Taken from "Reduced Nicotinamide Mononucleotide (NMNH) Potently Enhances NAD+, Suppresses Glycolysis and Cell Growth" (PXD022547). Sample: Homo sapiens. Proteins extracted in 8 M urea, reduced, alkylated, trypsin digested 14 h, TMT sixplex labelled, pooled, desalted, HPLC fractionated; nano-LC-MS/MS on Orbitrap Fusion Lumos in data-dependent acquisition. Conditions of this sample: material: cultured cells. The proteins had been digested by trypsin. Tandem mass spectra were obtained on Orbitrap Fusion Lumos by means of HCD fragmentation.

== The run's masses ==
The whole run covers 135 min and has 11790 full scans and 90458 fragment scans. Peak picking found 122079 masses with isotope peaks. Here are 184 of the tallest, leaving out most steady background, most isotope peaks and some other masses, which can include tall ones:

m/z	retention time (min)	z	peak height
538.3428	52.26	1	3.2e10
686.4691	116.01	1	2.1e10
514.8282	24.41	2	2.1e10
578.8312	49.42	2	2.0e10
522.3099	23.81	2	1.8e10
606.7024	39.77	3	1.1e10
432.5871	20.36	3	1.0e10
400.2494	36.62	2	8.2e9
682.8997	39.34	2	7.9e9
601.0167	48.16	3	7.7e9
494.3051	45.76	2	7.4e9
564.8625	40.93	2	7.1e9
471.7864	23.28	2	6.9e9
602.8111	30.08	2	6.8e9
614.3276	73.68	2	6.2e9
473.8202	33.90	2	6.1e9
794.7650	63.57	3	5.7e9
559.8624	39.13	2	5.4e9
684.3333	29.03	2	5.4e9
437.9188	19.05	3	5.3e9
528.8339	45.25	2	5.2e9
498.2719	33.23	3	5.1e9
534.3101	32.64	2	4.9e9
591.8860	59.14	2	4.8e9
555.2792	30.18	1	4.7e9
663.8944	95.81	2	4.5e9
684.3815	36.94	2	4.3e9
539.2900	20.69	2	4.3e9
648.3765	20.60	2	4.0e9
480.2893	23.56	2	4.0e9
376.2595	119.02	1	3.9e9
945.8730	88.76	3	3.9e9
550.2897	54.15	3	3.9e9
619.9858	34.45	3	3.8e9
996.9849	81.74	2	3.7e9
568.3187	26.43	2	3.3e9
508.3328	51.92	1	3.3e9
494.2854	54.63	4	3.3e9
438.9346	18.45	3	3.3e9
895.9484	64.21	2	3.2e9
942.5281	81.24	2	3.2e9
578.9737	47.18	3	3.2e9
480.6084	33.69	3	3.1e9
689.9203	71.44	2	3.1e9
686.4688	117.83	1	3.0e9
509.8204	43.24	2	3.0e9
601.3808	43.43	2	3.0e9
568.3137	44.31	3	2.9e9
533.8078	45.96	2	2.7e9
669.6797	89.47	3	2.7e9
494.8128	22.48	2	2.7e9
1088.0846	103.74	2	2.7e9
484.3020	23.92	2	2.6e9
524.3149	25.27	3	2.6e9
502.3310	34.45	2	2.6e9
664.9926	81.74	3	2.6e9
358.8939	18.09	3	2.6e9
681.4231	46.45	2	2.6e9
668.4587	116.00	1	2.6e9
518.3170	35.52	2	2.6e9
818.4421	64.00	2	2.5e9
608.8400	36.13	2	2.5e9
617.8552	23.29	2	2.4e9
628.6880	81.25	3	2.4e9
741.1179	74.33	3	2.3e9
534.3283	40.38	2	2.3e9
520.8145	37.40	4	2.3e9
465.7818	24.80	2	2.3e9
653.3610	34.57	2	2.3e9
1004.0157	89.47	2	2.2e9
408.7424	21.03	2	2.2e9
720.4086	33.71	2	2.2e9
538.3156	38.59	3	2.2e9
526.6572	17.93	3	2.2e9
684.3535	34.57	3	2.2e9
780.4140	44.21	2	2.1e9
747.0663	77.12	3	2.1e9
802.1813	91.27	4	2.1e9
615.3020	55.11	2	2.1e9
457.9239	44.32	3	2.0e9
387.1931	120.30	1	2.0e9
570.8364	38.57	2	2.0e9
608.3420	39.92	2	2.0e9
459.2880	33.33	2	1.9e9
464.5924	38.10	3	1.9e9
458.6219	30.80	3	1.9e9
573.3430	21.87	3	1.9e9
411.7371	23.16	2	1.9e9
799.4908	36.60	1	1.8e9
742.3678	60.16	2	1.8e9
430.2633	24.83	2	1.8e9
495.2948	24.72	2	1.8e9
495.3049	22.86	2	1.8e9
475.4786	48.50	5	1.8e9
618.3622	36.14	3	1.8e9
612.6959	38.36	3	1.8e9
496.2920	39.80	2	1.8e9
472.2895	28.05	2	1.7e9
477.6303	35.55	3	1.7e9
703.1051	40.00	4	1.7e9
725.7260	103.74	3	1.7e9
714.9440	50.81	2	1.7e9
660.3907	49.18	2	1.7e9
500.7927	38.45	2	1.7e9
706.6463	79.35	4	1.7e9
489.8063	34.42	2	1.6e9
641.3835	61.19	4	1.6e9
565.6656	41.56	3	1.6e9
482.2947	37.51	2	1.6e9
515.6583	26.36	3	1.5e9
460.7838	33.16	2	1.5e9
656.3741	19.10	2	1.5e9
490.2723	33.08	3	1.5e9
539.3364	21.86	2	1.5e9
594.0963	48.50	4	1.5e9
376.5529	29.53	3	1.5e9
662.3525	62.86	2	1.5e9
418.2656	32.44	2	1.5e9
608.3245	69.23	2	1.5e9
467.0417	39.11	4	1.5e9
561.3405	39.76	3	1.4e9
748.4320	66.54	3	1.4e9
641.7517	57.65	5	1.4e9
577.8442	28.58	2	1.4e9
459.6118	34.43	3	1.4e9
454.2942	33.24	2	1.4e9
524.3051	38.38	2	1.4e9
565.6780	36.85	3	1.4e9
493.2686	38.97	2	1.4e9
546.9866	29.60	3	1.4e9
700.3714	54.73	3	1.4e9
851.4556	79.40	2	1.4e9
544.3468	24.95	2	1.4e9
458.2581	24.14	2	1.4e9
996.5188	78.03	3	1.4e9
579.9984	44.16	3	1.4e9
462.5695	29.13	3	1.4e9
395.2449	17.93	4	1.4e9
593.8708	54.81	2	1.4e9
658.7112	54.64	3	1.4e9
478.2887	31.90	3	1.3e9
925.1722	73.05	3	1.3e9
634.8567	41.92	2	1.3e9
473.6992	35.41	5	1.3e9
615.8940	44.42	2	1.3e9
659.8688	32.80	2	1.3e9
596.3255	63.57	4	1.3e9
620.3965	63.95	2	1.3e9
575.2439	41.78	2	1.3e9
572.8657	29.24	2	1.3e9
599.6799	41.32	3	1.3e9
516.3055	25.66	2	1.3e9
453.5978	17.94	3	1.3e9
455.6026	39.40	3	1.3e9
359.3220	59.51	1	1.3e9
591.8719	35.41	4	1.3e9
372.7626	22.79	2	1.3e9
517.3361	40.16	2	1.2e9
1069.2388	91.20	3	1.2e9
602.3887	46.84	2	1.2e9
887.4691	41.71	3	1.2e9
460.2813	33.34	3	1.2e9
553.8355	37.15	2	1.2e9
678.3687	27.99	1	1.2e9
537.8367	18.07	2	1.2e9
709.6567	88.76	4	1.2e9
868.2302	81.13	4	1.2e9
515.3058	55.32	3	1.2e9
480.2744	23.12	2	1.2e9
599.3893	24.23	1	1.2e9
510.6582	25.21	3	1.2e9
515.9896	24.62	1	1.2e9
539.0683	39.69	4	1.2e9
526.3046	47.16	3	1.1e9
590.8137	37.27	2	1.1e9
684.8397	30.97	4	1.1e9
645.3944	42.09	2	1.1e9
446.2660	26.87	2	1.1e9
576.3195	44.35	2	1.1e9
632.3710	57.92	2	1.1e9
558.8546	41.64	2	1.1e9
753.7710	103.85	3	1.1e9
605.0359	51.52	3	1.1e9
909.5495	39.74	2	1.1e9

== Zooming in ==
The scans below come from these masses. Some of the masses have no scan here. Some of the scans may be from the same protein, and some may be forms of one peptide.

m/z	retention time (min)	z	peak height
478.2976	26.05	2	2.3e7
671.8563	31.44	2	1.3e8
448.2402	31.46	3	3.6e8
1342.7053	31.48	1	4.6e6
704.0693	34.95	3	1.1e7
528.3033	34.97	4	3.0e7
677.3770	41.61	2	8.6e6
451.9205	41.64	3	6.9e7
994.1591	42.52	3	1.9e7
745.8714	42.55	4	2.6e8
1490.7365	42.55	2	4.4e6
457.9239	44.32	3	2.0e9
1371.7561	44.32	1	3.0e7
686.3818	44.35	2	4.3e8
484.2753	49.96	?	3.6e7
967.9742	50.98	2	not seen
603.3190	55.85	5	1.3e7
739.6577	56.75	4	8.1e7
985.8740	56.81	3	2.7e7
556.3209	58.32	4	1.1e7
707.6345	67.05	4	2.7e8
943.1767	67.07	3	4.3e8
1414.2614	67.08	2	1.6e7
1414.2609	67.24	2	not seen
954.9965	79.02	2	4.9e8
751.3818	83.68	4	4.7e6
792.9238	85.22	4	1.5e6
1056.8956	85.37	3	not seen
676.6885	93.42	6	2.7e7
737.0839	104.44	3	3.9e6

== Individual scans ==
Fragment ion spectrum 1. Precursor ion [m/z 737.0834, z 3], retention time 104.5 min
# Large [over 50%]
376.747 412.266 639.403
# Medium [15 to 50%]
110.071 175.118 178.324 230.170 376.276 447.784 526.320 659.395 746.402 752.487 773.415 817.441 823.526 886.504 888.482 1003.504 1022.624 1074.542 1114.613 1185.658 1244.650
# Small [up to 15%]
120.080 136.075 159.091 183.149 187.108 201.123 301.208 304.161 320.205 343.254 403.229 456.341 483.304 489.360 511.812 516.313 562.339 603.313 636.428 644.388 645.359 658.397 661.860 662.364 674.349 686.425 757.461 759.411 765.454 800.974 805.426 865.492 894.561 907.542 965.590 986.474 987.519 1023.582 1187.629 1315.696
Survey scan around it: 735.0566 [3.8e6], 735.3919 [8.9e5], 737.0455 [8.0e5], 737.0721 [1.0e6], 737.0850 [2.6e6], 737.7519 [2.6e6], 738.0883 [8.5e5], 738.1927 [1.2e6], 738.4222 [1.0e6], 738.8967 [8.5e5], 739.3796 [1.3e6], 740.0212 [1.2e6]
Likeliest peptide: (+229.16)-APGALLAAAGLADAATEIVER, firm, 99%
From: Vacuolar protein sorting-associated protein 51 homolog (VPS51, Q9UID3)
Labelled peaks: 175.12 y1; 304.16 y2; 403.23 y3; 516.31 y4; 645.36 y5; 746.40 y6; 817.44 y7; 888.48 y8; 1003.50 y9; 1074.54 y10; 1187.63 y11; 1244.65 y12; 1315.70 y13; 301.21 b1; 526.32 b4; 639.40 b5; 752.49 b6; 823.53 b7; 894.56 b8; 965.59 b9; 1022.62 b10; 986.47 y9-NH3; 230.17 whole tag

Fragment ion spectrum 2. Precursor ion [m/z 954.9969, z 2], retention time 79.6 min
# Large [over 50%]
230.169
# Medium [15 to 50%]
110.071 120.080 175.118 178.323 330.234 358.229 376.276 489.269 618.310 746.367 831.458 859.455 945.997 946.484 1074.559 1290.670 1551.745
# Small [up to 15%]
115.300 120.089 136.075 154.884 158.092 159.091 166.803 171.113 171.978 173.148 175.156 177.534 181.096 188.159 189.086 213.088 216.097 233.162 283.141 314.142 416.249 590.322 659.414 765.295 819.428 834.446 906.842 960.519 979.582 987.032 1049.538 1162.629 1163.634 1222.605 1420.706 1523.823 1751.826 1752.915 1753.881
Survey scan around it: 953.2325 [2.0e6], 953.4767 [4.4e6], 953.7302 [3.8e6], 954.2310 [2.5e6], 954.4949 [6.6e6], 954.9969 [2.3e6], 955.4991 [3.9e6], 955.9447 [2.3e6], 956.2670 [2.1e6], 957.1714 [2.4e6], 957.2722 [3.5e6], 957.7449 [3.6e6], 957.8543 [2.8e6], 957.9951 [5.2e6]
Likeliest peptide: (+229.16)-QMEQISQFLQAAER isolated at M+1, good, 90%
From: Transgelin-2 (TAGLN2, P37802)
Labelled peaks: 175.12 y1; 834.45 y7; 1049.54 y9; 1162.63 y10; 1290.67 y11; 358.23 b1; 489.27 b2; 618.31 b3; 746.37 b4; 859.46 b5; 946.48 b6; 158.09 y1-NH3; 330.23 a1; 590.32 a3; 831.46 a5; 216.10 SQ internal; 120.08 immonium F; 230.17 whole tag; 1163.63 y10 13C

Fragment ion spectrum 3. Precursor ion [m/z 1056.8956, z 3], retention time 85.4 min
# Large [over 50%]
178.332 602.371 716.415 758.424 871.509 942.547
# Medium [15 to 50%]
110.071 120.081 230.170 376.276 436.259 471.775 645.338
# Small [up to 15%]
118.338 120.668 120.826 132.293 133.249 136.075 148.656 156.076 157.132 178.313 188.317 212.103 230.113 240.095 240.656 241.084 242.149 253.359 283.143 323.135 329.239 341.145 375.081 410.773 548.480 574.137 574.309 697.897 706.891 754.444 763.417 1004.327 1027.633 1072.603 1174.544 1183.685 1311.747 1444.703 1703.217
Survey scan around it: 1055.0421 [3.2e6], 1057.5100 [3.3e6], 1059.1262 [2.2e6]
Likeliest peptide: (+229.16)-EAGSALLALQQTALQEDQENINPEK(+229.16), firm, 99%
From: Cyclin-A2 (CCNA2, P20248)
Labelled peaks: 376.28 y1; 602.37 y3; 716.42 y4; 1444.70 y10; 574.31 b4; 645.34 b5; 758.42 b6; 871.51 b7; 942.55 b8; 1183.69 b10; 1311.75 b11; 212.10 NP internal; 230.11 QT internal; 242.15 LQ internal; 323.14 NPE-H2O internal; 341.15 NPE internal; 230.17 whole tag

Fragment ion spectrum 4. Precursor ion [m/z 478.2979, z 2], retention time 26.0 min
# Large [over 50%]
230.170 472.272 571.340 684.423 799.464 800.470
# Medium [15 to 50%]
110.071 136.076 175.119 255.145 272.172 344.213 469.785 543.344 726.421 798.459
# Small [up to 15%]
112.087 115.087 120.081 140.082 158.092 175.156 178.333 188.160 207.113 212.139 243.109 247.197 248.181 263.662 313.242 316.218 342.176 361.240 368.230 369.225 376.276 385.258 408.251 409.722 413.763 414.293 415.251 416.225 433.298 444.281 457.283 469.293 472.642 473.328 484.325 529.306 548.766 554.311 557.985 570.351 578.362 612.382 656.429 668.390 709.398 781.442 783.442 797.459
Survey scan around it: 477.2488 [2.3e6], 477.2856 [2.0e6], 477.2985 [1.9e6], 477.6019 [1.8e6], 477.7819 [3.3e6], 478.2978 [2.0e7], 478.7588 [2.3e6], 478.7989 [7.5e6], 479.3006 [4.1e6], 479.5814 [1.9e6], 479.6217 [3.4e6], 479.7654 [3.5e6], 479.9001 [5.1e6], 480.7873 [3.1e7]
Likeliest peptide: (+229.16)-NGVALPR, tentative, 40%; alternatively (+229.16)-NGAVLPR, tentative, 40%
These differ by one swap of neighbours.
From: Tudor domain-containing protein 7 (TDRD7, Q8NHU6), if the peptide is right
Labelled peaks (top candidate): 175.12 y1; 272.17 y2; 385.26 y3; 612.38 y6; 344.21 b1; 571.34 b4; 684.42 b5; 158.09 y1-NH3; 255.15 y2-NH3; 368.23 y3-NH3; 554.31 b4-NH3; 316.22 a1; 543.34 a4; 656.43 a5; 469.29 precursor-H2O^2; 469.79 precursor-NH3^2; 112.09 immonium R-NH3; 230.17 whole tag

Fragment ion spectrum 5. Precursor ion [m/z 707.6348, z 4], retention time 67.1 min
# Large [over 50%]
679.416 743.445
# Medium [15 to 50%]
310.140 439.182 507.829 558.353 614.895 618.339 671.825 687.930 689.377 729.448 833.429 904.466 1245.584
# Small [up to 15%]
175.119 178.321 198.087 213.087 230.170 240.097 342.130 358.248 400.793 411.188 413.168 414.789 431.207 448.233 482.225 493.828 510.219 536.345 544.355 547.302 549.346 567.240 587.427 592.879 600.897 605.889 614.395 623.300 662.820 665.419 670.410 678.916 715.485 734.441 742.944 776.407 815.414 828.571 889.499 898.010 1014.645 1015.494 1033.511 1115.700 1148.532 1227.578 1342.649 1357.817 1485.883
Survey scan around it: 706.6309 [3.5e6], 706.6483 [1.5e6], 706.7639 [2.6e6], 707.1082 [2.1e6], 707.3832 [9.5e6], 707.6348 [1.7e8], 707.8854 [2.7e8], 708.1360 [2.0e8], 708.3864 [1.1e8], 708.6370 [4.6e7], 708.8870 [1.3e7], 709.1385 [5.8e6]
Likeliest peptide: (+229.16)-K(+229.16)QIWTLEQPPDEAGSAAVC(+57.02)LR, firm, 99%
From: Fascin (FSCN1, Q16658)
Labelled peaks: 175.12 y1; 448.23 y3; 547.30 y4; 618.34 y5; 689.38 y6; 776.41 y7; 833.43 y8; 904.47 y9; 1033.51 y10; 1148.53 y11; 1245.58 y12; 623.30 y12^2; 1342.65 y13; 671.83 y13^2; 587.43 b1; 715.49 b2; 358.25 b2^2; 828.57 b3; 414.79 b3^2; 1014.65 b4; 507.83 b4^2; 1115.70 b5; 558.35 b5^2; 614.90 b6^2; 1357.82 b7; 679.42 b7^2; 1485.88 b8; 743.45 b8^2; 898.01 b11^2; 431.21 y3-NH3; 815.41 y8-H2O; 1015.49 y10-H2O; 1227.58 y12-H2O; 662.82 y13-H2O^2; 549.35 b5-H2O^2; 605.89 b6-H2O^2; 670.41 b7-H2O^2; 734.44 b8-H2O^2; 889.50 b11-NH3^2; 213.09 PD internal; 310.14 PPD internal; 342.13 PDE internal; 413.17 PDEA internal; 439.18 PPDE internal; 510.22 PPDEA internal; 567.24 PPDEAG internal; 230.17 whole tag

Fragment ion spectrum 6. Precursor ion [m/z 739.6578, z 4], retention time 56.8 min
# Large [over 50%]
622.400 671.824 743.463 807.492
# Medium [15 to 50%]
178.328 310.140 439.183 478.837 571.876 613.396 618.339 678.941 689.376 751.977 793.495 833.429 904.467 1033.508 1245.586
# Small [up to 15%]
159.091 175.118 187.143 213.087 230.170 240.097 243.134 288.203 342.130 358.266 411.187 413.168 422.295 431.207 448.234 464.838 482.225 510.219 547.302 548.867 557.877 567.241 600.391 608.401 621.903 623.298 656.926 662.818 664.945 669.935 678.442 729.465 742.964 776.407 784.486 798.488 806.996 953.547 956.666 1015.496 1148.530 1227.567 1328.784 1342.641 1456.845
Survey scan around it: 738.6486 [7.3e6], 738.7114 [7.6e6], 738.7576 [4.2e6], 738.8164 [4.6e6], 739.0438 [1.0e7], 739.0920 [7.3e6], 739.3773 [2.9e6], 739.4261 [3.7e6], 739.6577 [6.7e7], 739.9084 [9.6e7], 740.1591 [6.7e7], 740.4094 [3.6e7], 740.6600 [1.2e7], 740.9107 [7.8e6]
Relative to scan 5, this peptide measures about 128.09 Da heavier. Shared peaks include scan 5's y8, y9, y10, y11, y12, y12^2, y13 and y13^2. Moved by the same mass, divided by the ion's charge: scan 5's b2^2 to 422.30 (b3^2 here), b3 to 956.67 (b4 here), b3^2 to 478.84 (b4^2 here), b4^2 to 571.88 (b5^2 here), b5^2 to 622.40 (b6^2 here).
Likeliest peptide: (+229.16)-KK(+229.16)QIWTLEQPPDEAGSAAVC(+57.02)LR, firm, 98%
From: Fascin (FSCN1, Q16658)
Labelled peaks: 175.12 y1; 288.20 y2; 448.23 y3; 547.30 y4; 618.34 y5; 689.38 y6; 776.41 y7; 833.43 y8; 904.47 y9; 1033.51 y10; 1148.53 y11; 1245.59 y12; 623.30 y12^2; 1342.64 y13; 671.82 y13^2; 358.27 b1; 422.30 b3^2; 956.67 b4; 478.84 b4^2; 571.88 b5^2; 622.40 b6^2; 678.94 b7^2; 743.46 b8^2; 807.49 b9^2; 431.21 y3-NH3; 1015.50 y10-H2O; 662.82 y13-H2O^2; 613.40 b6-H2O^2; 669.94 b7-H2O^2; 798.49 b9-H2O^2; 953.55 b12-NH3^2; 213.09 PD internal; 243.13 LE internal; 310.14 PPD internal; 342.13 PDE internal; 413.17 PDEA internal; 439.18 PPDE internal; 510.22 PPDEA internal; 567.24 PPDEAG internal; 159.09 immonium W; 230.17 whole tag

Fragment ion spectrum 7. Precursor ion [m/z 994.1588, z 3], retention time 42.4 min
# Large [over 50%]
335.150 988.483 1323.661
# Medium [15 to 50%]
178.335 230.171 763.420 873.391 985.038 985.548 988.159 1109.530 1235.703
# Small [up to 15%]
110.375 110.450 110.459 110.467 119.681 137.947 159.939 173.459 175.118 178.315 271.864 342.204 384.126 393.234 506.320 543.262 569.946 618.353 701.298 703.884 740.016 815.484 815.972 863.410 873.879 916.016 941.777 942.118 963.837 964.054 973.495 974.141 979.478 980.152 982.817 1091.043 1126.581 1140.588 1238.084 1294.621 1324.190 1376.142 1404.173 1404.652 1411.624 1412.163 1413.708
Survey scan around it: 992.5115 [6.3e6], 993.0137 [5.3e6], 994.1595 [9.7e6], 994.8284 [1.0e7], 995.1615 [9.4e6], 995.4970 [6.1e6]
Likeliest peptide: (+229.16)-YLAADK(+229.16)DGNVTC(+57.02)EREVPGPDC(+57.02)R, good, 90%
From: Fascin (FSCN1, Q16658)
Labelled peaks: 175.12 y1; 335.15 y2; 701.30 y6; 543.26 y9^2; 873.39 y15^2; 1109.53 y17^2; 1238.08 y20^2; 1294.62 y21^2; 393.23 b1; 506.32 b2; 763.42 b5; 1235.70 b7; 618.35 b7^2; 703.88 b9^2; 1091.04 b15^2; 1140.59 b16^2; 1323.66 b20^2; 988.16 precursor-H2O^3; 988.48 precursor-NH3^3; 230.17 whole tag

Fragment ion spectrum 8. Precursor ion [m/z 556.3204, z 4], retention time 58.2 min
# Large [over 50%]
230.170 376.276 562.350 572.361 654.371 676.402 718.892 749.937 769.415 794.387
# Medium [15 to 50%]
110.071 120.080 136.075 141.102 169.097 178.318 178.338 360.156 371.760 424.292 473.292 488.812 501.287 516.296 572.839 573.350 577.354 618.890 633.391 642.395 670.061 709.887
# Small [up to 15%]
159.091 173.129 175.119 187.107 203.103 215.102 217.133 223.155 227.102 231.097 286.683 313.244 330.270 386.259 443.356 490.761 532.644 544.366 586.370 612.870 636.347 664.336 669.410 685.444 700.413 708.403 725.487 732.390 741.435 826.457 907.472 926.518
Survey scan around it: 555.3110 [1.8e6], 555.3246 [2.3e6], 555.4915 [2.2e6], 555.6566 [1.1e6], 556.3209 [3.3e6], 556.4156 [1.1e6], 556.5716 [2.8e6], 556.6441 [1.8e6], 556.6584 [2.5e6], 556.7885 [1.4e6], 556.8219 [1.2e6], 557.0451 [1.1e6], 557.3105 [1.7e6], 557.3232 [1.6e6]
Likeliest peptide: VDK(+229.16)ITEYLC(+57.02)EPLRK(+229.16), firm, 99%
From: AP-1 complex subunit beta-1 (AP1B1, Q10567) (or a close relative)
Labelled peaks: 376.28 y1; 371.76 y4^2; 516.30 y6^2; 572.84 y7^2; 654.37 y8^2; 718.89 y9^2; 769.42 y10^2; 670.06 y12^3; 708.40 y13^3; 215.10 b2; 572.36 b3; 286.68 b3^2; 685.44 b4; 725.49 y4-NH3; 709.89 y9-H2O^2; 187.11 a2; 544.37 a3; 136.08 immonium Y; 230.17 whole tag

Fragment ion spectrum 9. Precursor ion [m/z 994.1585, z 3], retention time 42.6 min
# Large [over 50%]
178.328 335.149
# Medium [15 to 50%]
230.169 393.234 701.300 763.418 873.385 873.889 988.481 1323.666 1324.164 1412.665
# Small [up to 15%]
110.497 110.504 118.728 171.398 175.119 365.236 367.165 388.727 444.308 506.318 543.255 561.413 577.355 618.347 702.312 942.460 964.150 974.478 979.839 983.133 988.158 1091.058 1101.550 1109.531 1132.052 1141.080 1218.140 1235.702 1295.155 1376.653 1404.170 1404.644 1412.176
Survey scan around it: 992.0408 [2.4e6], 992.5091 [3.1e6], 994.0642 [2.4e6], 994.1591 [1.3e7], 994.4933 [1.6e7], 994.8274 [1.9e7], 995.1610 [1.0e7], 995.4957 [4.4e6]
Same precursor as scan 7 and at about the same time. The peaks in common include that scan's b15^2, b20^2, y1, y2, y6, y9^2, y15^2 and y17^2.
Likeliest peptide: (+229.16)-YLAADK(+229.16)DGNVTC(+57.02)EREVPGPDC(+57.02)R, good, 90%
From: Fascin (FSCN1, Q16658)
Labelled peaks: 175.12 y1; 335.15 y2; 701.30 y6; 543.26 y9^2; 873.39 y15^2; 1109.53 y17^2; 393.23 b1; 506.32 b2; 577.36 b3; 763.42 b5; 1235.70 b7; 1091.06 b15^2; 1323.67 b20^2; 365.24 a1; 988.16 precursor-H2O^3; 988.48 precursor-NH3^3; 230.17 whole tag; 873.89 y15^2 13C; 1324.16 b20^2 13C

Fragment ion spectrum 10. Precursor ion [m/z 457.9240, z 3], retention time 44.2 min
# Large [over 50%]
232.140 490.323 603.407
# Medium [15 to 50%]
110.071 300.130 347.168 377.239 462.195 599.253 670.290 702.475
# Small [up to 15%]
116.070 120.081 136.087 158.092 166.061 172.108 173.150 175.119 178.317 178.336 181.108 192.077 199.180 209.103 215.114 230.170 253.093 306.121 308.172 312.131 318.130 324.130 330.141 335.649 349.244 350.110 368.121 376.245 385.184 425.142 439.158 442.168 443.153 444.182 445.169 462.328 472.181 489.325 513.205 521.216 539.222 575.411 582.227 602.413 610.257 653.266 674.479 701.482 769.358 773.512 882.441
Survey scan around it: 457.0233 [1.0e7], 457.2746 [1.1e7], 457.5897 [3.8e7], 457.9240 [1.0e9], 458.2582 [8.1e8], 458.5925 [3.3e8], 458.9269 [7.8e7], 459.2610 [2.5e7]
Likeliest peptide: (+229.16)-FLIVAHDDGR, firm, 99%
From: Fascin (FSCN1, Q16658)
Labelled peaks: 175.12 y1; 232.14 y2; 347.17 y3; 462.20 y4; 599.25 y5; 300.13 y5^2; 670.29 y6; 335.65 y6^2; 769.36 y7; 385.18 y7^2; 882.44 y8; 377.24 b1; 490.32 b2; 603.41 b3; 702.48 b4; 773.51 b5; 158.09 y1-NH3; 215.11 y2-NH3; 330.14 y3-NH3; 444.18 y4-H2O; 445.17 y4-NH3; 582.23 y5-NH3; 653.27 y6-NH3; 349.24 a1; 462.33 a2; 575.41 a3; 674.48 a4; 181.11 AH-CO internal; 209.10 AH internal; 253.09 HD internal; 308.17 VAH internal; 324.13 AHD internal; 368.12 HDD internal; 425.14 HDDG internal; 439.16 AHDD internal; 110.07 immonium H; 120.08 immonium F; 230.17 whole tag

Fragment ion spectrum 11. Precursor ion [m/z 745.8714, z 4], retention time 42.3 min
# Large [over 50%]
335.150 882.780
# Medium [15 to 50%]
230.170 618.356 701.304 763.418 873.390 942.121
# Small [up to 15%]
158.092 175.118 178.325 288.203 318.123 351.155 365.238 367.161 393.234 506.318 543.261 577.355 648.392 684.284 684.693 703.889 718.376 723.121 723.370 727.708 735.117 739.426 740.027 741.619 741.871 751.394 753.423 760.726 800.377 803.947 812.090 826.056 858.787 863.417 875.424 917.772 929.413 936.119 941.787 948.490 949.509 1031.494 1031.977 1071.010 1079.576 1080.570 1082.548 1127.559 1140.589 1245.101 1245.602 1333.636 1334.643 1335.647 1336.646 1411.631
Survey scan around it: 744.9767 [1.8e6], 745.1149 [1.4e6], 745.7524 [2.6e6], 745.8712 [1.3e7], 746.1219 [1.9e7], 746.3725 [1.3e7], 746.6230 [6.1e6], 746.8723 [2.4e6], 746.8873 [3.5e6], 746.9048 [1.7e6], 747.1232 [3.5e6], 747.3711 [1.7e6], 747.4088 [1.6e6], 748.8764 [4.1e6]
The same neutral mass as scan 7, in a different charge state and at about the same time. The peaks in common include that scan's b7^2, b9^2, b16^2, y1, y2, y6, y9^2 and y15^2.
Likeliest peptide: (+229.16)-YLAADK(+229.16)DGNVTC(+57.02)EREVPGPDC(+57.02)R, firm, 99%
From: Fascin (FSCN1, Q16658)
Labelled peaks: 175.12 y1; 335.15 y2; 701.30 y6; 351.16 y6^2; 800.38 y7; 929.41 y8; 543.26 y9^2; 873.39 y15^2; 740.03 y17^3; 863.42 y21^3; 393.23 b1; 506.32 b2; 577.36 b3; 648.39 b4; 763.42 b5; 618.36 b7^2; 703.89 b9^2; 753.42 b10^2; 803.95 b11^2; 948.49 b13^2; 684.69 b14^3; 727.71 b15^3; 1140.59 b16^2; 760.73 b16^3; 812.09 b18^3; 882.78 b20^3; 936.12 b21^3; 158.09 y1-NH3; 318.12 y2-NH3; 684.28 y6-NH3; 1082.55 b15-NH3^2; 365.24 a1; 741.62 precursor-NH3^4; 367.16 PGPD internal; 230.17 whole tag; 741.87 precursor-NH3^4 13C

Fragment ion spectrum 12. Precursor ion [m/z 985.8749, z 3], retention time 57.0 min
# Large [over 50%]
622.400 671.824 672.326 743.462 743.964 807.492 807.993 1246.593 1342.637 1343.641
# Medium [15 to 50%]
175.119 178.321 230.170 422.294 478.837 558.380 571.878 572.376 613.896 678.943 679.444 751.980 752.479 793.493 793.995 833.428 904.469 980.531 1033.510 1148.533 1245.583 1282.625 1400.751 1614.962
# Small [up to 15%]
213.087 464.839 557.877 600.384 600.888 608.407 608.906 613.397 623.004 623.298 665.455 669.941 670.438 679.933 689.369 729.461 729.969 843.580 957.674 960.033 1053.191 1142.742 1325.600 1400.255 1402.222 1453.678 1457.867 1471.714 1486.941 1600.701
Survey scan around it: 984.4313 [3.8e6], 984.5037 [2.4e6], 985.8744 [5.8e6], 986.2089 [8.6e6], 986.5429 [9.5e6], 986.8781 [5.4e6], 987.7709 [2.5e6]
The same neutral mass as scan 6, in a different charge state and at about the same time. Recurring here: scan 6's y8, y9, y10, y11, y12, y12^2, y13 and y13^2.
Likeliest peptide: (+229.16)-KK(+229.16)QIWTLEQPPDEAGSAAVC(+57.02)LR, good, 95%
From: Fascin (FSCN1, Q16658)
Labelled peaks: 175.12 y1; 689.37 y6; 833.43 y8; 904.47 y9; 1033.51 y10; 1148.53 y11; 1245.58 y12; 623.30 y12^2; 1342.64 y13; 671.82 y13^2; 843.58 b3; 422.29 b3^2; 478.84 b4^2; 1142.74 b5; 571.88 b5^2; 622.40 b6^2; 678.94 b7^2; 743.46 b8^2; 807.49 b9^2; 1453.68 y14-NH3; 613.40 b6-H2O^2; 669.94 b7-H2O^2; 213.09 PD internal; 230.17 whole tag; 572.38 b5^2 13C; 613.90 b6-H2O^2 13C; 670.44 b7-H2O^2 13C; 672.33 y13^2 13C; 679.44 b7^2 13C; 743.96 b8^2 13C; 807.99 b9^2 13C; 1246.59 y12 13C; 1343.64 y13 13C

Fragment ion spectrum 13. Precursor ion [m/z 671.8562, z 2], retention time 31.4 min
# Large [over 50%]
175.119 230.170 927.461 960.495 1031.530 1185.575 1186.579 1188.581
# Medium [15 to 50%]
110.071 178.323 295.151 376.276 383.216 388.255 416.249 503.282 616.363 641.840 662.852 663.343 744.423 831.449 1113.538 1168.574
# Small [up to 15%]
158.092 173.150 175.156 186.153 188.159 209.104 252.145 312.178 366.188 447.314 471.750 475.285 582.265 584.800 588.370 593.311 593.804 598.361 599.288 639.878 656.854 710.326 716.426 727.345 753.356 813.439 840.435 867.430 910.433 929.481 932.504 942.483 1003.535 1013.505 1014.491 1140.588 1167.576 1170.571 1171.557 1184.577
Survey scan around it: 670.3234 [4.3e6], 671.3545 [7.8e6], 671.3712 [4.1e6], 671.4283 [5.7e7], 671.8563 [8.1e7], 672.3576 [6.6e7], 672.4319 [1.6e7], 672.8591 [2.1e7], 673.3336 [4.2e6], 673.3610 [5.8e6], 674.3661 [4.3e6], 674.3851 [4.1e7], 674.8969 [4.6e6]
Likeliest peptide: (+229.16)-WSLQSEAHR, firm, 99%
From: Fascin (FSCN1, Q16658)
Labelled peaks: 175.12 y1; 312.18 y2; 383.22 y3; 599.29 y5; 727.35 y6; 840.44 y7; 927.46 y8; 416.25 b1; 503.28 b2; 616.36 b3; 744.42 b4; 831.45 b5; 960.50 b6; 1031.53 b7; 584.80 b8^2; 158.09 y1-NH3; 295.15 y2-NH3; 366.19 y3-NH3; 582.27 y5-NH3; 710.33 y6-NH3; 910.43 y8-NH3; 598.36 b3-H2O; 813.44 b5-H2O; 942.48 b6-H2O; 388.26 a1; 475.29 a2; 588.37 a3; 716.43 a4; 932.50 a6; 1003.54 a7; 662.85 precursor-H2O^2; 663.34 precursor-NH3^2; 209.10 AH internal; 110.07 immonium H; 230.17 whole tag

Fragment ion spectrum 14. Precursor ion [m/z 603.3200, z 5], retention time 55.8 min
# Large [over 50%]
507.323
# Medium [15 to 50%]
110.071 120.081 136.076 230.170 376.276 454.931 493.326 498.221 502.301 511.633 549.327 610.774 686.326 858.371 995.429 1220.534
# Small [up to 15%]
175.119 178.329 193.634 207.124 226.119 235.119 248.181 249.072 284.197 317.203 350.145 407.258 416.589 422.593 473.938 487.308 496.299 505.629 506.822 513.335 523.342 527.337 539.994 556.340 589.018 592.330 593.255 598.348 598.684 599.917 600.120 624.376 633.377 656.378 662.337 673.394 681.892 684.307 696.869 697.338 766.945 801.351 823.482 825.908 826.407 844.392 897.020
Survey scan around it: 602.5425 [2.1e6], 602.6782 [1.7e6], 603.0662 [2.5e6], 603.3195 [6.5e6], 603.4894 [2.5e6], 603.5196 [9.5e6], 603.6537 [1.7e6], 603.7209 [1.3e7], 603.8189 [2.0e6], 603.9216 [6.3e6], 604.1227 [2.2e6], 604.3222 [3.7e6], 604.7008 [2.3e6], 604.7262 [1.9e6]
Likeliest peptide: (+229.16)-SPLEK(+229.16)PHN(+0.98)GLLFPQHGDYQYGR, good, 95%
From: Solute carrier family 35 member E1 (SLC35E1, Q96K37)
Labelled peaks: 175.12 y1; 686.33 y5; 801.35 y6; 858.37 y7; 995.43 y8; 498.22 y8^2; 1220.53 y10; 610.77 y10^2; 684.31 y11^2; 825.91 y14^2; 317.20 b1; 527.34 b3; 656.38 b4; 507.32 b5^2; 624.38 b7^2; 416.59 b7^3; 681.89 b8^2; 454.93 b8^3; 473.94 b9^3; 766.95 b10^2; 511.63 b10^3; 823.48 b11^2; 549.33 b11^3; 897.02 b12^2; 598.35 b12^3; 673.39 b14^3; 599.92 precursor-NH3^5; 207.12 PH-CO internal; 226.12 PQ internal; 235.12 PH internal; 284.20 GLL internal; 350.15 PHN(+0.98) internal; 487.31 EK(+229.16) internal; 110.07 immonium H; 120.08 immonium F; 136.08 immonium Y; 230.17 whole tag; 598.68 b12^3 13C; 600.12 precursor-NH3^5 13C; 826.41 y14^2 13C

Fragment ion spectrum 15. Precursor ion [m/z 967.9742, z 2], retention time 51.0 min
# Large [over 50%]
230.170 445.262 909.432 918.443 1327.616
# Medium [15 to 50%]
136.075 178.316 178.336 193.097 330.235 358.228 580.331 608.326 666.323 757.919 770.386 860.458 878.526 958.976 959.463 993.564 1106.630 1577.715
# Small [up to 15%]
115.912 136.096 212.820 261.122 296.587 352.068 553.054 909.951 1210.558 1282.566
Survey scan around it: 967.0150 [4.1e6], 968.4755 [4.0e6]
Likeliest peptide: (+229.16)-QSYPNSYSLNRYDV, good, 90%
From: Solute carrier family 35 member E1 (SLC35E1, Q96K37)
Labelled peaks: 666.32 y5; 1327.62 y11; 1577.72 y13; 358.23 b1; 445.26 b2; 608.33 b3; 770.39 b11^2; 909.43 b13^2; 330.24 a1; 580.33 a3; 958.98 precursor-H2O^2; 959.46 precursor-NH3^2; 261.12 YP internal; 136.08 immonium Y; 230.17 whole tag

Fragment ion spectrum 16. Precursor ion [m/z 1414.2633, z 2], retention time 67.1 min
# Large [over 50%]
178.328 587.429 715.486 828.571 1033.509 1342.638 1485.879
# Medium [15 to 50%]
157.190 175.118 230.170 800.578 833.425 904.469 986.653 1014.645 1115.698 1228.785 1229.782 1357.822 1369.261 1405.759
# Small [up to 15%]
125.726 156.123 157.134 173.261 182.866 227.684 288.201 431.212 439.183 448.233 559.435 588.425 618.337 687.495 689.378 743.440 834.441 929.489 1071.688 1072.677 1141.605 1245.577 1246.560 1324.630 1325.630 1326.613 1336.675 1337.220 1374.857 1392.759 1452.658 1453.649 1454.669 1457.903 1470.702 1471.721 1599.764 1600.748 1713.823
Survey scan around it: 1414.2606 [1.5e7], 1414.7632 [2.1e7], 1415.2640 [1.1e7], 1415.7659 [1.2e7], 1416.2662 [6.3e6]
The same neutral mass as scan 5, in a different charge state and at about the same time. The peaks in common include that scan's y3, y5, y6, y8, y9, y10, y12 and y13.
Likeliest peptide: (+229.16)-K(+229.16)QIWTLEQPPDEAGSAAVC(+57.02)LR, firm, 99%
From: Fascin (FSCN1, Q16658)
Labelled peaks: 175.12 y1; 288.20 y2; 448.23 y3; 618.34 y5; 689.38 y6; 833.43 y8; 904.47 y9; 1033.51 y10; 1245.58 y12; 1342.64 y13; 1470.70 y14; 587.43 b1; 715.49 b2; 828.57 b3; 1014.65 b4; 1115.70 b5; 1228.79 b6; 1357.82 b7; 1485.88 b8; 431.21 y3-NH3; 1324.63 y13-H2O; 1325.63 y13-NH3; 559.44 a1; 687.50 a2; 800.58 a3; 986.65 a4; 1405.76 precursor-NH3^2; 439.18 PPDE internal; 230.17 whole tag; 1229.78 b6 13C

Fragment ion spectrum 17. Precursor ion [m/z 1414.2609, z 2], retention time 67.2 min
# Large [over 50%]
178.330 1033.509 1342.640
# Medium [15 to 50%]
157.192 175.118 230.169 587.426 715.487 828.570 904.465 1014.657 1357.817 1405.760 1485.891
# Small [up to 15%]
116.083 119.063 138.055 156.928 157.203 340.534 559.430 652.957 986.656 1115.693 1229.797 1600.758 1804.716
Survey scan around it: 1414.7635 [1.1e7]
Same neutral mass as scan 5, in a different charge state and at about the same time. Recurring here: scan 5's b4, b5, b7, b8, y1, y9, y10 and y13.
Likeliest peptide: (+229.16)-K(+229.16)QIWTLEQPPDEAGSAAVC(+57.02)LR, firm, 99%
From: Fascin (FSCN1, Q16658)
Labelled peaks: 175.12 y1; 904.47 y9; 1033.51 y10; 1342.64 y13; 587.43 b1; 715.49 b2; 828.57 b3; 1014.66 b4; 1115.69 b5; 1357.82 b7; 1485.89 b8; 559.43 a1; 986.66 a4; 1405.76 precursor-NH3^2; 230.17 whole tag

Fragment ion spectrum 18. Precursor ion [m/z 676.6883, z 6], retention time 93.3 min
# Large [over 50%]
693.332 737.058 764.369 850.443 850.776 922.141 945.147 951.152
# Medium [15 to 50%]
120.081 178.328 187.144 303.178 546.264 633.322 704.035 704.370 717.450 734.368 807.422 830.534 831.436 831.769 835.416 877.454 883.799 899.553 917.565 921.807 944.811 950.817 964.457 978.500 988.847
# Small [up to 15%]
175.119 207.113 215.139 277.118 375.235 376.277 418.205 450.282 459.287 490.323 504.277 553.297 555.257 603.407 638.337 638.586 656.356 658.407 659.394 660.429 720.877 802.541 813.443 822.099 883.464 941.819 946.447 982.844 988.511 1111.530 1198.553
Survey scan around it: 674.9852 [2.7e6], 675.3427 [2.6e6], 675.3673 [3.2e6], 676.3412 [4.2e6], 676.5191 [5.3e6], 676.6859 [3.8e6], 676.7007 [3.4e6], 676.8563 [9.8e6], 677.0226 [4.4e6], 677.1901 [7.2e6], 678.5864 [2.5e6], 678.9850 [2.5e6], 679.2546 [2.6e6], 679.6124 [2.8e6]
Likeliest peptide: (+229.16)-YAHLSARPADEIAVDRDVPWGVDSLITLAFQDQR isolated at M+1, firm, 99%
From: Fascin (FSCN1, Q16658)
Labelled peaks: 175.12 y1; 303.18 y2; 418.21 y3; 546.26 y4; 693.33 y5; 764.37 y6; 877.45 y7; 978.50 y8; 656.36 b10^2; 720.88 b11^2; 704.04 b17^3; 737.06 b18^3; 831.44 b20^3; 850.44 b21^3; 883.46 b22^3; 921.81 b23^3; 950.82 b24^3; 988.51 b25^3; 555.26 PWGVD internal; 120.08 immonium F; 704.37 b17^3 13C; 831.77 b20^3 13C; 850.78 b21^3 13C; 883.80 b22^3 13C; 922.14 b23^3 13C; 951.15 b24^3 13C; 988.85 b25^3 13C

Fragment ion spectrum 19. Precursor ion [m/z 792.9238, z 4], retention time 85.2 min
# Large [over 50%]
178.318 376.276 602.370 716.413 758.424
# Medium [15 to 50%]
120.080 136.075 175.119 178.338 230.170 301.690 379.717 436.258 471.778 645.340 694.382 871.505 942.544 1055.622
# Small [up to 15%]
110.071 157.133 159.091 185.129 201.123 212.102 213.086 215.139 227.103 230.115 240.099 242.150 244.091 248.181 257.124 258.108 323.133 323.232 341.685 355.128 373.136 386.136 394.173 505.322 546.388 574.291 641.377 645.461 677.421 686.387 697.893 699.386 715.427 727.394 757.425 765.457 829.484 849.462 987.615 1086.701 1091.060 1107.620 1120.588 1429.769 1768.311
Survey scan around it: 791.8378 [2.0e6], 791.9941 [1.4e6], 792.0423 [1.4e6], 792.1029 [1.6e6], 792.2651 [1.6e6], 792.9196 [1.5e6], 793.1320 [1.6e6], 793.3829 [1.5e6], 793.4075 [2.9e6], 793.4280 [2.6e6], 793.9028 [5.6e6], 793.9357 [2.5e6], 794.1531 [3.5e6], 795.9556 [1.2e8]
The same neutral mass as scan 3, in a different charge state and at about the same time. Recurring here: scan 3's b5, b6, b7, b8, y1, y3 and y4.
Likeliest peptide: (+229.16)-EAGSALLALQQTALQEDQENINPEK(+229.16), good, 90%
From: Cyclin-A2 (CCNA2, P20248)
Labelled peaks: 376.28 y1; 505.32 y2; 602.37 y3; 301.69 y3^2; 716.41 y4; 645.34 b5; 758.42 b6; 871.51 b7; 942.54 b8; 1055.62 b9; 699.39 y4-NH3; 157.13 AL-CO internal; 185.13 AL internal; 212.10 NP internal; 227.10 PE internal; 230.12 QT internal; 240.10 QE-H2O internal; 242.15 LQ internal; 244.09 DQ internal; 257.12 QQ internal; 258.11 QE internal; 373.14 QED internal; 230.17 whole tag

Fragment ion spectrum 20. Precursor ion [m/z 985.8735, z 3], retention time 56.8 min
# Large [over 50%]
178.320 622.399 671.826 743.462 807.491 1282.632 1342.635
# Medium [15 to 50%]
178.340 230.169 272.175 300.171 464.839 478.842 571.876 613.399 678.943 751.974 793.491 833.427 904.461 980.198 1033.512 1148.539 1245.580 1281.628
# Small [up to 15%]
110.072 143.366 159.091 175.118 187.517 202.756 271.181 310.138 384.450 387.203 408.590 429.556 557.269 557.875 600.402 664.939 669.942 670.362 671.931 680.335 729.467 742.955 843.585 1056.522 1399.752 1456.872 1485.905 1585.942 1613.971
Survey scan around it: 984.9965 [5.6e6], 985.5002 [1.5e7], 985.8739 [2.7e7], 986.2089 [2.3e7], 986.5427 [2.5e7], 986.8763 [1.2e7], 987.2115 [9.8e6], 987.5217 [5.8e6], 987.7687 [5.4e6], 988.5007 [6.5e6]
The same neutral mass as scan 6, in a different charge state and at about the same time. The peaks in common include that scan's y1, y8, y9, y10, y11, y12, y13 and y13^2.
Likeliest peptide: (+229.16)-KK(+229.16)QIWTLEQPPDEAGSAAVC(+57.02)LR, fair, 75%; alternatively K(+229.16)K(+229.16)QIWTLEQPPDEAGSAAVC(+57.02)LR, speculative, 20%
The site of the modification is ambiguous.
From: Fascin (FSCN1, Q16658)
Labelled peaks (top candidate): 175.12 y1; 833.43 y8; 904.46 y9; 1033.51 y10; 1148.54 y11; 1245.58 y12; 1342.64 y13; 671.83 y13^2; 843.59 b3; 478.84 b4^2; 571.88 b5^2; 622.40 b6^2; 678.94 b7^2; 1485.91 b8; 743.46 b8^2; 1613.97 b9; 807.49 b9^2; 271.18 y2-NH3; 613.40 b6-H2O^2; 669.94 b7-H2O^2; 980.20 precursor-NH3^3; 272.18 IW-CO internal; 300.17 IW internal; 310.14 PPD internal; 159.09 immonium W; 230.17 whole tag

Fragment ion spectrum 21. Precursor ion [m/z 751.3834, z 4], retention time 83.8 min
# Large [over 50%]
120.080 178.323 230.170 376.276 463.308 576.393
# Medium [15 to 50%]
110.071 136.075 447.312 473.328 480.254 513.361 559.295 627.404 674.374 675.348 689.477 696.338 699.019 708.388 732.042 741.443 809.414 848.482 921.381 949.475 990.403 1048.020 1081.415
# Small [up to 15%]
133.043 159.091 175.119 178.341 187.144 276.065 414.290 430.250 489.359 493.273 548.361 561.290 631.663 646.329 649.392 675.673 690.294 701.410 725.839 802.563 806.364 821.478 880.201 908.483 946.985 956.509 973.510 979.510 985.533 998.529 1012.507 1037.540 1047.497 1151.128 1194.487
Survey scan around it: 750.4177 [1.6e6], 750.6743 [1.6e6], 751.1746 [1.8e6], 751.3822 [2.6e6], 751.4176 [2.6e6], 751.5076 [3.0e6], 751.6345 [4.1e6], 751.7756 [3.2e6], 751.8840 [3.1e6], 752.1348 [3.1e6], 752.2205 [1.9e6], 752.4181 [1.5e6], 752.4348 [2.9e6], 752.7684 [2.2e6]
Likeliest peptide: (+229.16)-K(+229.16)MEDEMDRLATNMAVITDFSAR, good, 90%
From: Vacuolar protein sorting-associated protein 51 homolog (VPS51, Q9UID3)
Labelled peaks: 175.12 y1; 480.25 y4; 696.34 y6; 809.41 y7; 908.48 y8; 979.51 y9; 946.99 b12^2; 631.66 b12^3; 1012.51 b13^2; 675.35 b13^3; 1048.02 b14^2; 699.02 b14^3; 732.04 b15^3; 120.08 immonium F; 230.17 whole tag

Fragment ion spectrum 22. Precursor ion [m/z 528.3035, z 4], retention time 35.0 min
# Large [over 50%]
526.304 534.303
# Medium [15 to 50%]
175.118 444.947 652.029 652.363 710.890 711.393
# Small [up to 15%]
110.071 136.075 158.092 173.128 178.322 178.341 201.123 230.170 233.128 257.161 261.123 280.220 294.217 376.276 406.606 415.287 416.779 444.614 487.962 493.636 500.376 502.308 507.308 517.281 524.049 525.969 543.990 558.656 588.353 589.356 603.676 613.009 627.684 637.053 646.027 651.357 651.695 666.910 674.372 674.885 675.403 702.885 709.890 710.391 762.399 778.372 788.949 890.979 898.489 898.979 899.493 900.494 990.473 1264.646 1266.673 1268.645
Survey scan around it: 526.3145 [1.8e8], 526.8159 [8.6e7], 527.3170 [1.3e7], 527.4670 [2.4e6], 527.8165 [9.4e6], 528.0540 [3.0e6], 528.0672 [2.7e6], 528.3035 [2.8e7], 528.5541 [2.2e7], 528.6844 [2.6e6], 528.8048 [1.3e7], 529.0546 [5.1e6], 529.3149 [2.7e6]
Likeliest peptide: (+229.16)-K(+229.16)C(+57.02)LK(+229.16)DEDPYVR, firm, 99%
From: AP-1 complex subunit beta-1 (AP1B1, Q10567) (or a close relative)
Labelled peaks: 175.12 y1; 534.30 y4; 778.37 y6; 294.22 b1^2; 406.61 b4^3; 666.91 b5^2; 444.95 b5^3; 487.96 b6^3; 788.95 b7^2; 526.30 b7^3; 558.66 b8^3; 613.01 b9^3; 646.03 b10^3; 158.09 y1-NH3; 257.16 y2-NH3; 517.28 y4-NH3; 524.05 precursor-NH3^4; 233.13 PY-CO internal; 261.12 PY internal; 136.08 immonium Y; 230.17 whole tag

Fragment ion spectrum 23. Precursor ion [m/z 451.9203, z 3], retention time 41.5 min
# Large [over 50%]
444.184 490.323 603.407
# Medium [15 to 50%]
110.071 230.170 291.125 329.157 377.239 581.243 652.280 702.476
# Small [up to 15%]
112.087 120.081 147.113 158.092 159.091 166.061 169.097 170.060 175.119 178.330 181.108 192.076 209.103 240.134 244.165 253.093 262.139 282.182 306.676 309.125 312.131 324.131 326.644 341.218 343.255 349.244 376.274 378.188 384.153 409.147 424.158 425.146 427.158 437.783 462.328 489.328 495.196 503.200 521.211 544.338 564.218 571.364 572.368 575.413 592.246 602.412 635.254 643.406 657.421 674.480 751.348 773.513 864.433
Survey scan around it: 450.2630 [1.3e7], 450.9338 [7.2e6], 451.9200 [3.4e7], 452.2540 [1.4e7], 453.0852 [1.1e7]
Compared with scan 10, this peptide measures about 18.01 Da lighter. The peaks in common include that scan's b1, b2, b3, b4, b5 and y1. Shifted by that mass, divided by the ion's charge: that scan's y3 to 329.16, y4 to 444.18, y5 to 581.24, y5^2 to 291.13, y6 to 652.28.
Likeliest peptide: (+229.16)-FLIVAHDD(-18.01)GR, good, 90%
From: Fascin (FSCN1, Q16658)
Labelled peaks: 175.12 y1; 329.16 y3; 444.18 y4; 581.24 y5; 291.13 y5^2; 652.28 y6; 326.64 y6^2; 751.35 y7; 864.43 y8; 377.24 b1; 490.32 b2; 603.41 b3; 702.48 b4; 773.51 b5; 158.09 y1-NH3; 312.13 y3-NH3; 427.16 y4-NH3; 564.22 y5-NH3; 635.25 y6-NH3; 349.24 a1; 462.33 a2; 575.41 a3; 674.48 a4; 181.11 AH-CO internal; 209.10 AH internal; 253.09 HD internal; 324.13 AHD internal; 110.07 immonium H; 112.09 immonium R-NH3; 120.08 immonium F; 230.17 whole tag

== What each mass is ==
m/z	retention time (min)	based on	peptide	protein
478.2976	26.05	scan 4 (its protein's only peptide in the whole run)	(+229.16)-NGVALPR (only a guess)	TDRD7, if the peptide is right (rests on one peptide)
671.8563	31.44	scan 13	(+229.16)-WSLQSEAHR	FSCN1
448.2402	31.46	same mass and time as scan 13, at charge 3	(+229.16)-WSLQSEAHR	FSCN1
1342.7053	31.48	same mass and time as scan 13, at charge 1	(+229.16)-WSLQSEAHR	FSCN1
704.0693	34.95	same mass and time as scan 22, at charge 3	(+229.16)-K(+229.16)C(+57.02)LK(+229.16)DEDPYVR	AP1B1 (or a close relative)
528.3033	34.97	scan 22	(+229.16)-K(+229.16)C(+57.02)LK(+229.16)DEDPYVR	AP1B1 (or a close relative)
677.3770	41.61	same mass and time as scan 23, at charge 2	(+229.16)-FLIVAHDD(-18.01)GR	FSCN1
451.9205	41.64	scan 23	(+229.16)-FLIVAHDD(-18.01)GR	FSCN1
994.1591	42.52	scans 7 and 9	(+229.16)-YLAADK(+229.16)DGNVTC(+57.02)EREVPGPDC(+57.02)R	FSCN1
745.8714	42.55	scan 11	(+229.16)-YLAADK(+229.16)DGNVTC(+57.02)EREVPGPDC(+57.02)R	FSCN1
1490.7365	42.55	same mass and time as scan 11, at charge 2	(+229.16)-YLAADK(+229.16)DGNVTC(+57.02)EREVPGPDC(+57.02)R	FSCN1
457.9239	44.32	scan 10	(+229.16)-FLIVAHDDGR	FSCN1
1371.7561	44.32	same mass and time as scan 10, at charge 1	(+229.16)-FLIVAHDDGR	FSCN1
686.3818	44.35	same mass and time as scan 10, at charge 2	(+229.16)-FLIVAHDDGR	FSCN1
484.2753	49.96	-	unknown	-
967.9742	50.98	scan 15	(+229.16)-QSYPNSYSLNRYDV	SLC35E1
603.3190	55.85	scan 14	(+229.16)-SPLEK(+229.16)PHN(+0.98)GLLFPQHGDYQYGR	SLC35E1
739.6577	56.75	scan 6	(+229.16)-KK(+229.16)QIWTLEQPPDEAGSAAVC(+57.02)LR	FSCN1
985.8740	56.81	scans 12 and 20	(+229.16)-KK(+229.16)QIWTLEQPPDEAGSAAVC(+57.02)LR	FSCN1
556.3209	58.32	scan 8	VDK(+229.16)ITEYLC(+57.02)EPLRK(+229.16)	AP1B1 (or a close relative)
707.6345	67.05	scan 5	(+229.16)-K(+229.16)QIWTLEQPPDEAGSAAVC(+57.02)LR	FSCN1
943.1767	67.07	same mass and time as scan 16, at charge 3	(+229.16)-K(+229.16)QIWTLEQPPDEAGSAAVC(+57.02)LR	FSCN1
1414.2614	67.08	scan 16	(+229.16)-K(+229.16)QIWTLEQPPDEAGSAAVC(+57.02)LR	FSCN1
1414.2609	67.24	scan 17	(+229.16)-K(+229.16)QIWTLEQPPDEAGSAAVC(+57.02)LR	FSCN1
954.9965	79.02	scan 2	(+229.16)-QMEQISQFLQAAER isolated at M+1	TAGLN2
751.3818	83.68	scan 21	(+229.16)-K(+229.16)MEDEMDRLATNMAVITDFSAR	VPS51
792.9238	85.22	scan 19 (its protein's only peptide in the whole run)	(+229.16)-EAGSALLALQQTALQEDQENINPEK(+229.16)	CCNA2 (rests on one peptide)
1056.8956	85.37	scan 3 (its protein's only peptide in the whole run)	(+229.16)-EAGSALLALQQTALQEDQENINPEK(+229.16)	CCNA2 (rests on one peptide)
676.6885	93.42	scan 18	(+229.16)-YAHLSARPADEIAVDRDVPWGVDSLITLAFQDQR isolated at M+1	FSCN1
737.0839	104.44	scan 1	(+229.16)-APGALLAAAGLADAATEIVER	VPS51

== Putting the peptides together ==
- Scans 1 and 21: 2 peptides of Vacuolar protein sorting-associated protein 51 homolog (VPS51, Q9UID3). These scans cover residues 131-152 and 381-401 of its 782 residues.
- Scans 5, 6, 7, 9, 10, 11, 12, 13, 16, 17, 18, 20 and 23: 6 peptides of Fascin (FSCN1, Q16658). These scans cover residues 42-63, 69-109 and 152-185 of its 493 residues.
- Scans 8 and 22: 2 peptides of AP-1 complex subunit beta-1 (AP1B1, Q10567). These scans cover residues 115-138 of its 949 residues. Each could also come from a close relative.
- Scans 14 and 15: 2 peptides of Solute carrier family 35 member E1 (SLC35E1, Q96K37). These scans cover residues 363-384 and 397-410 of its 410 residues.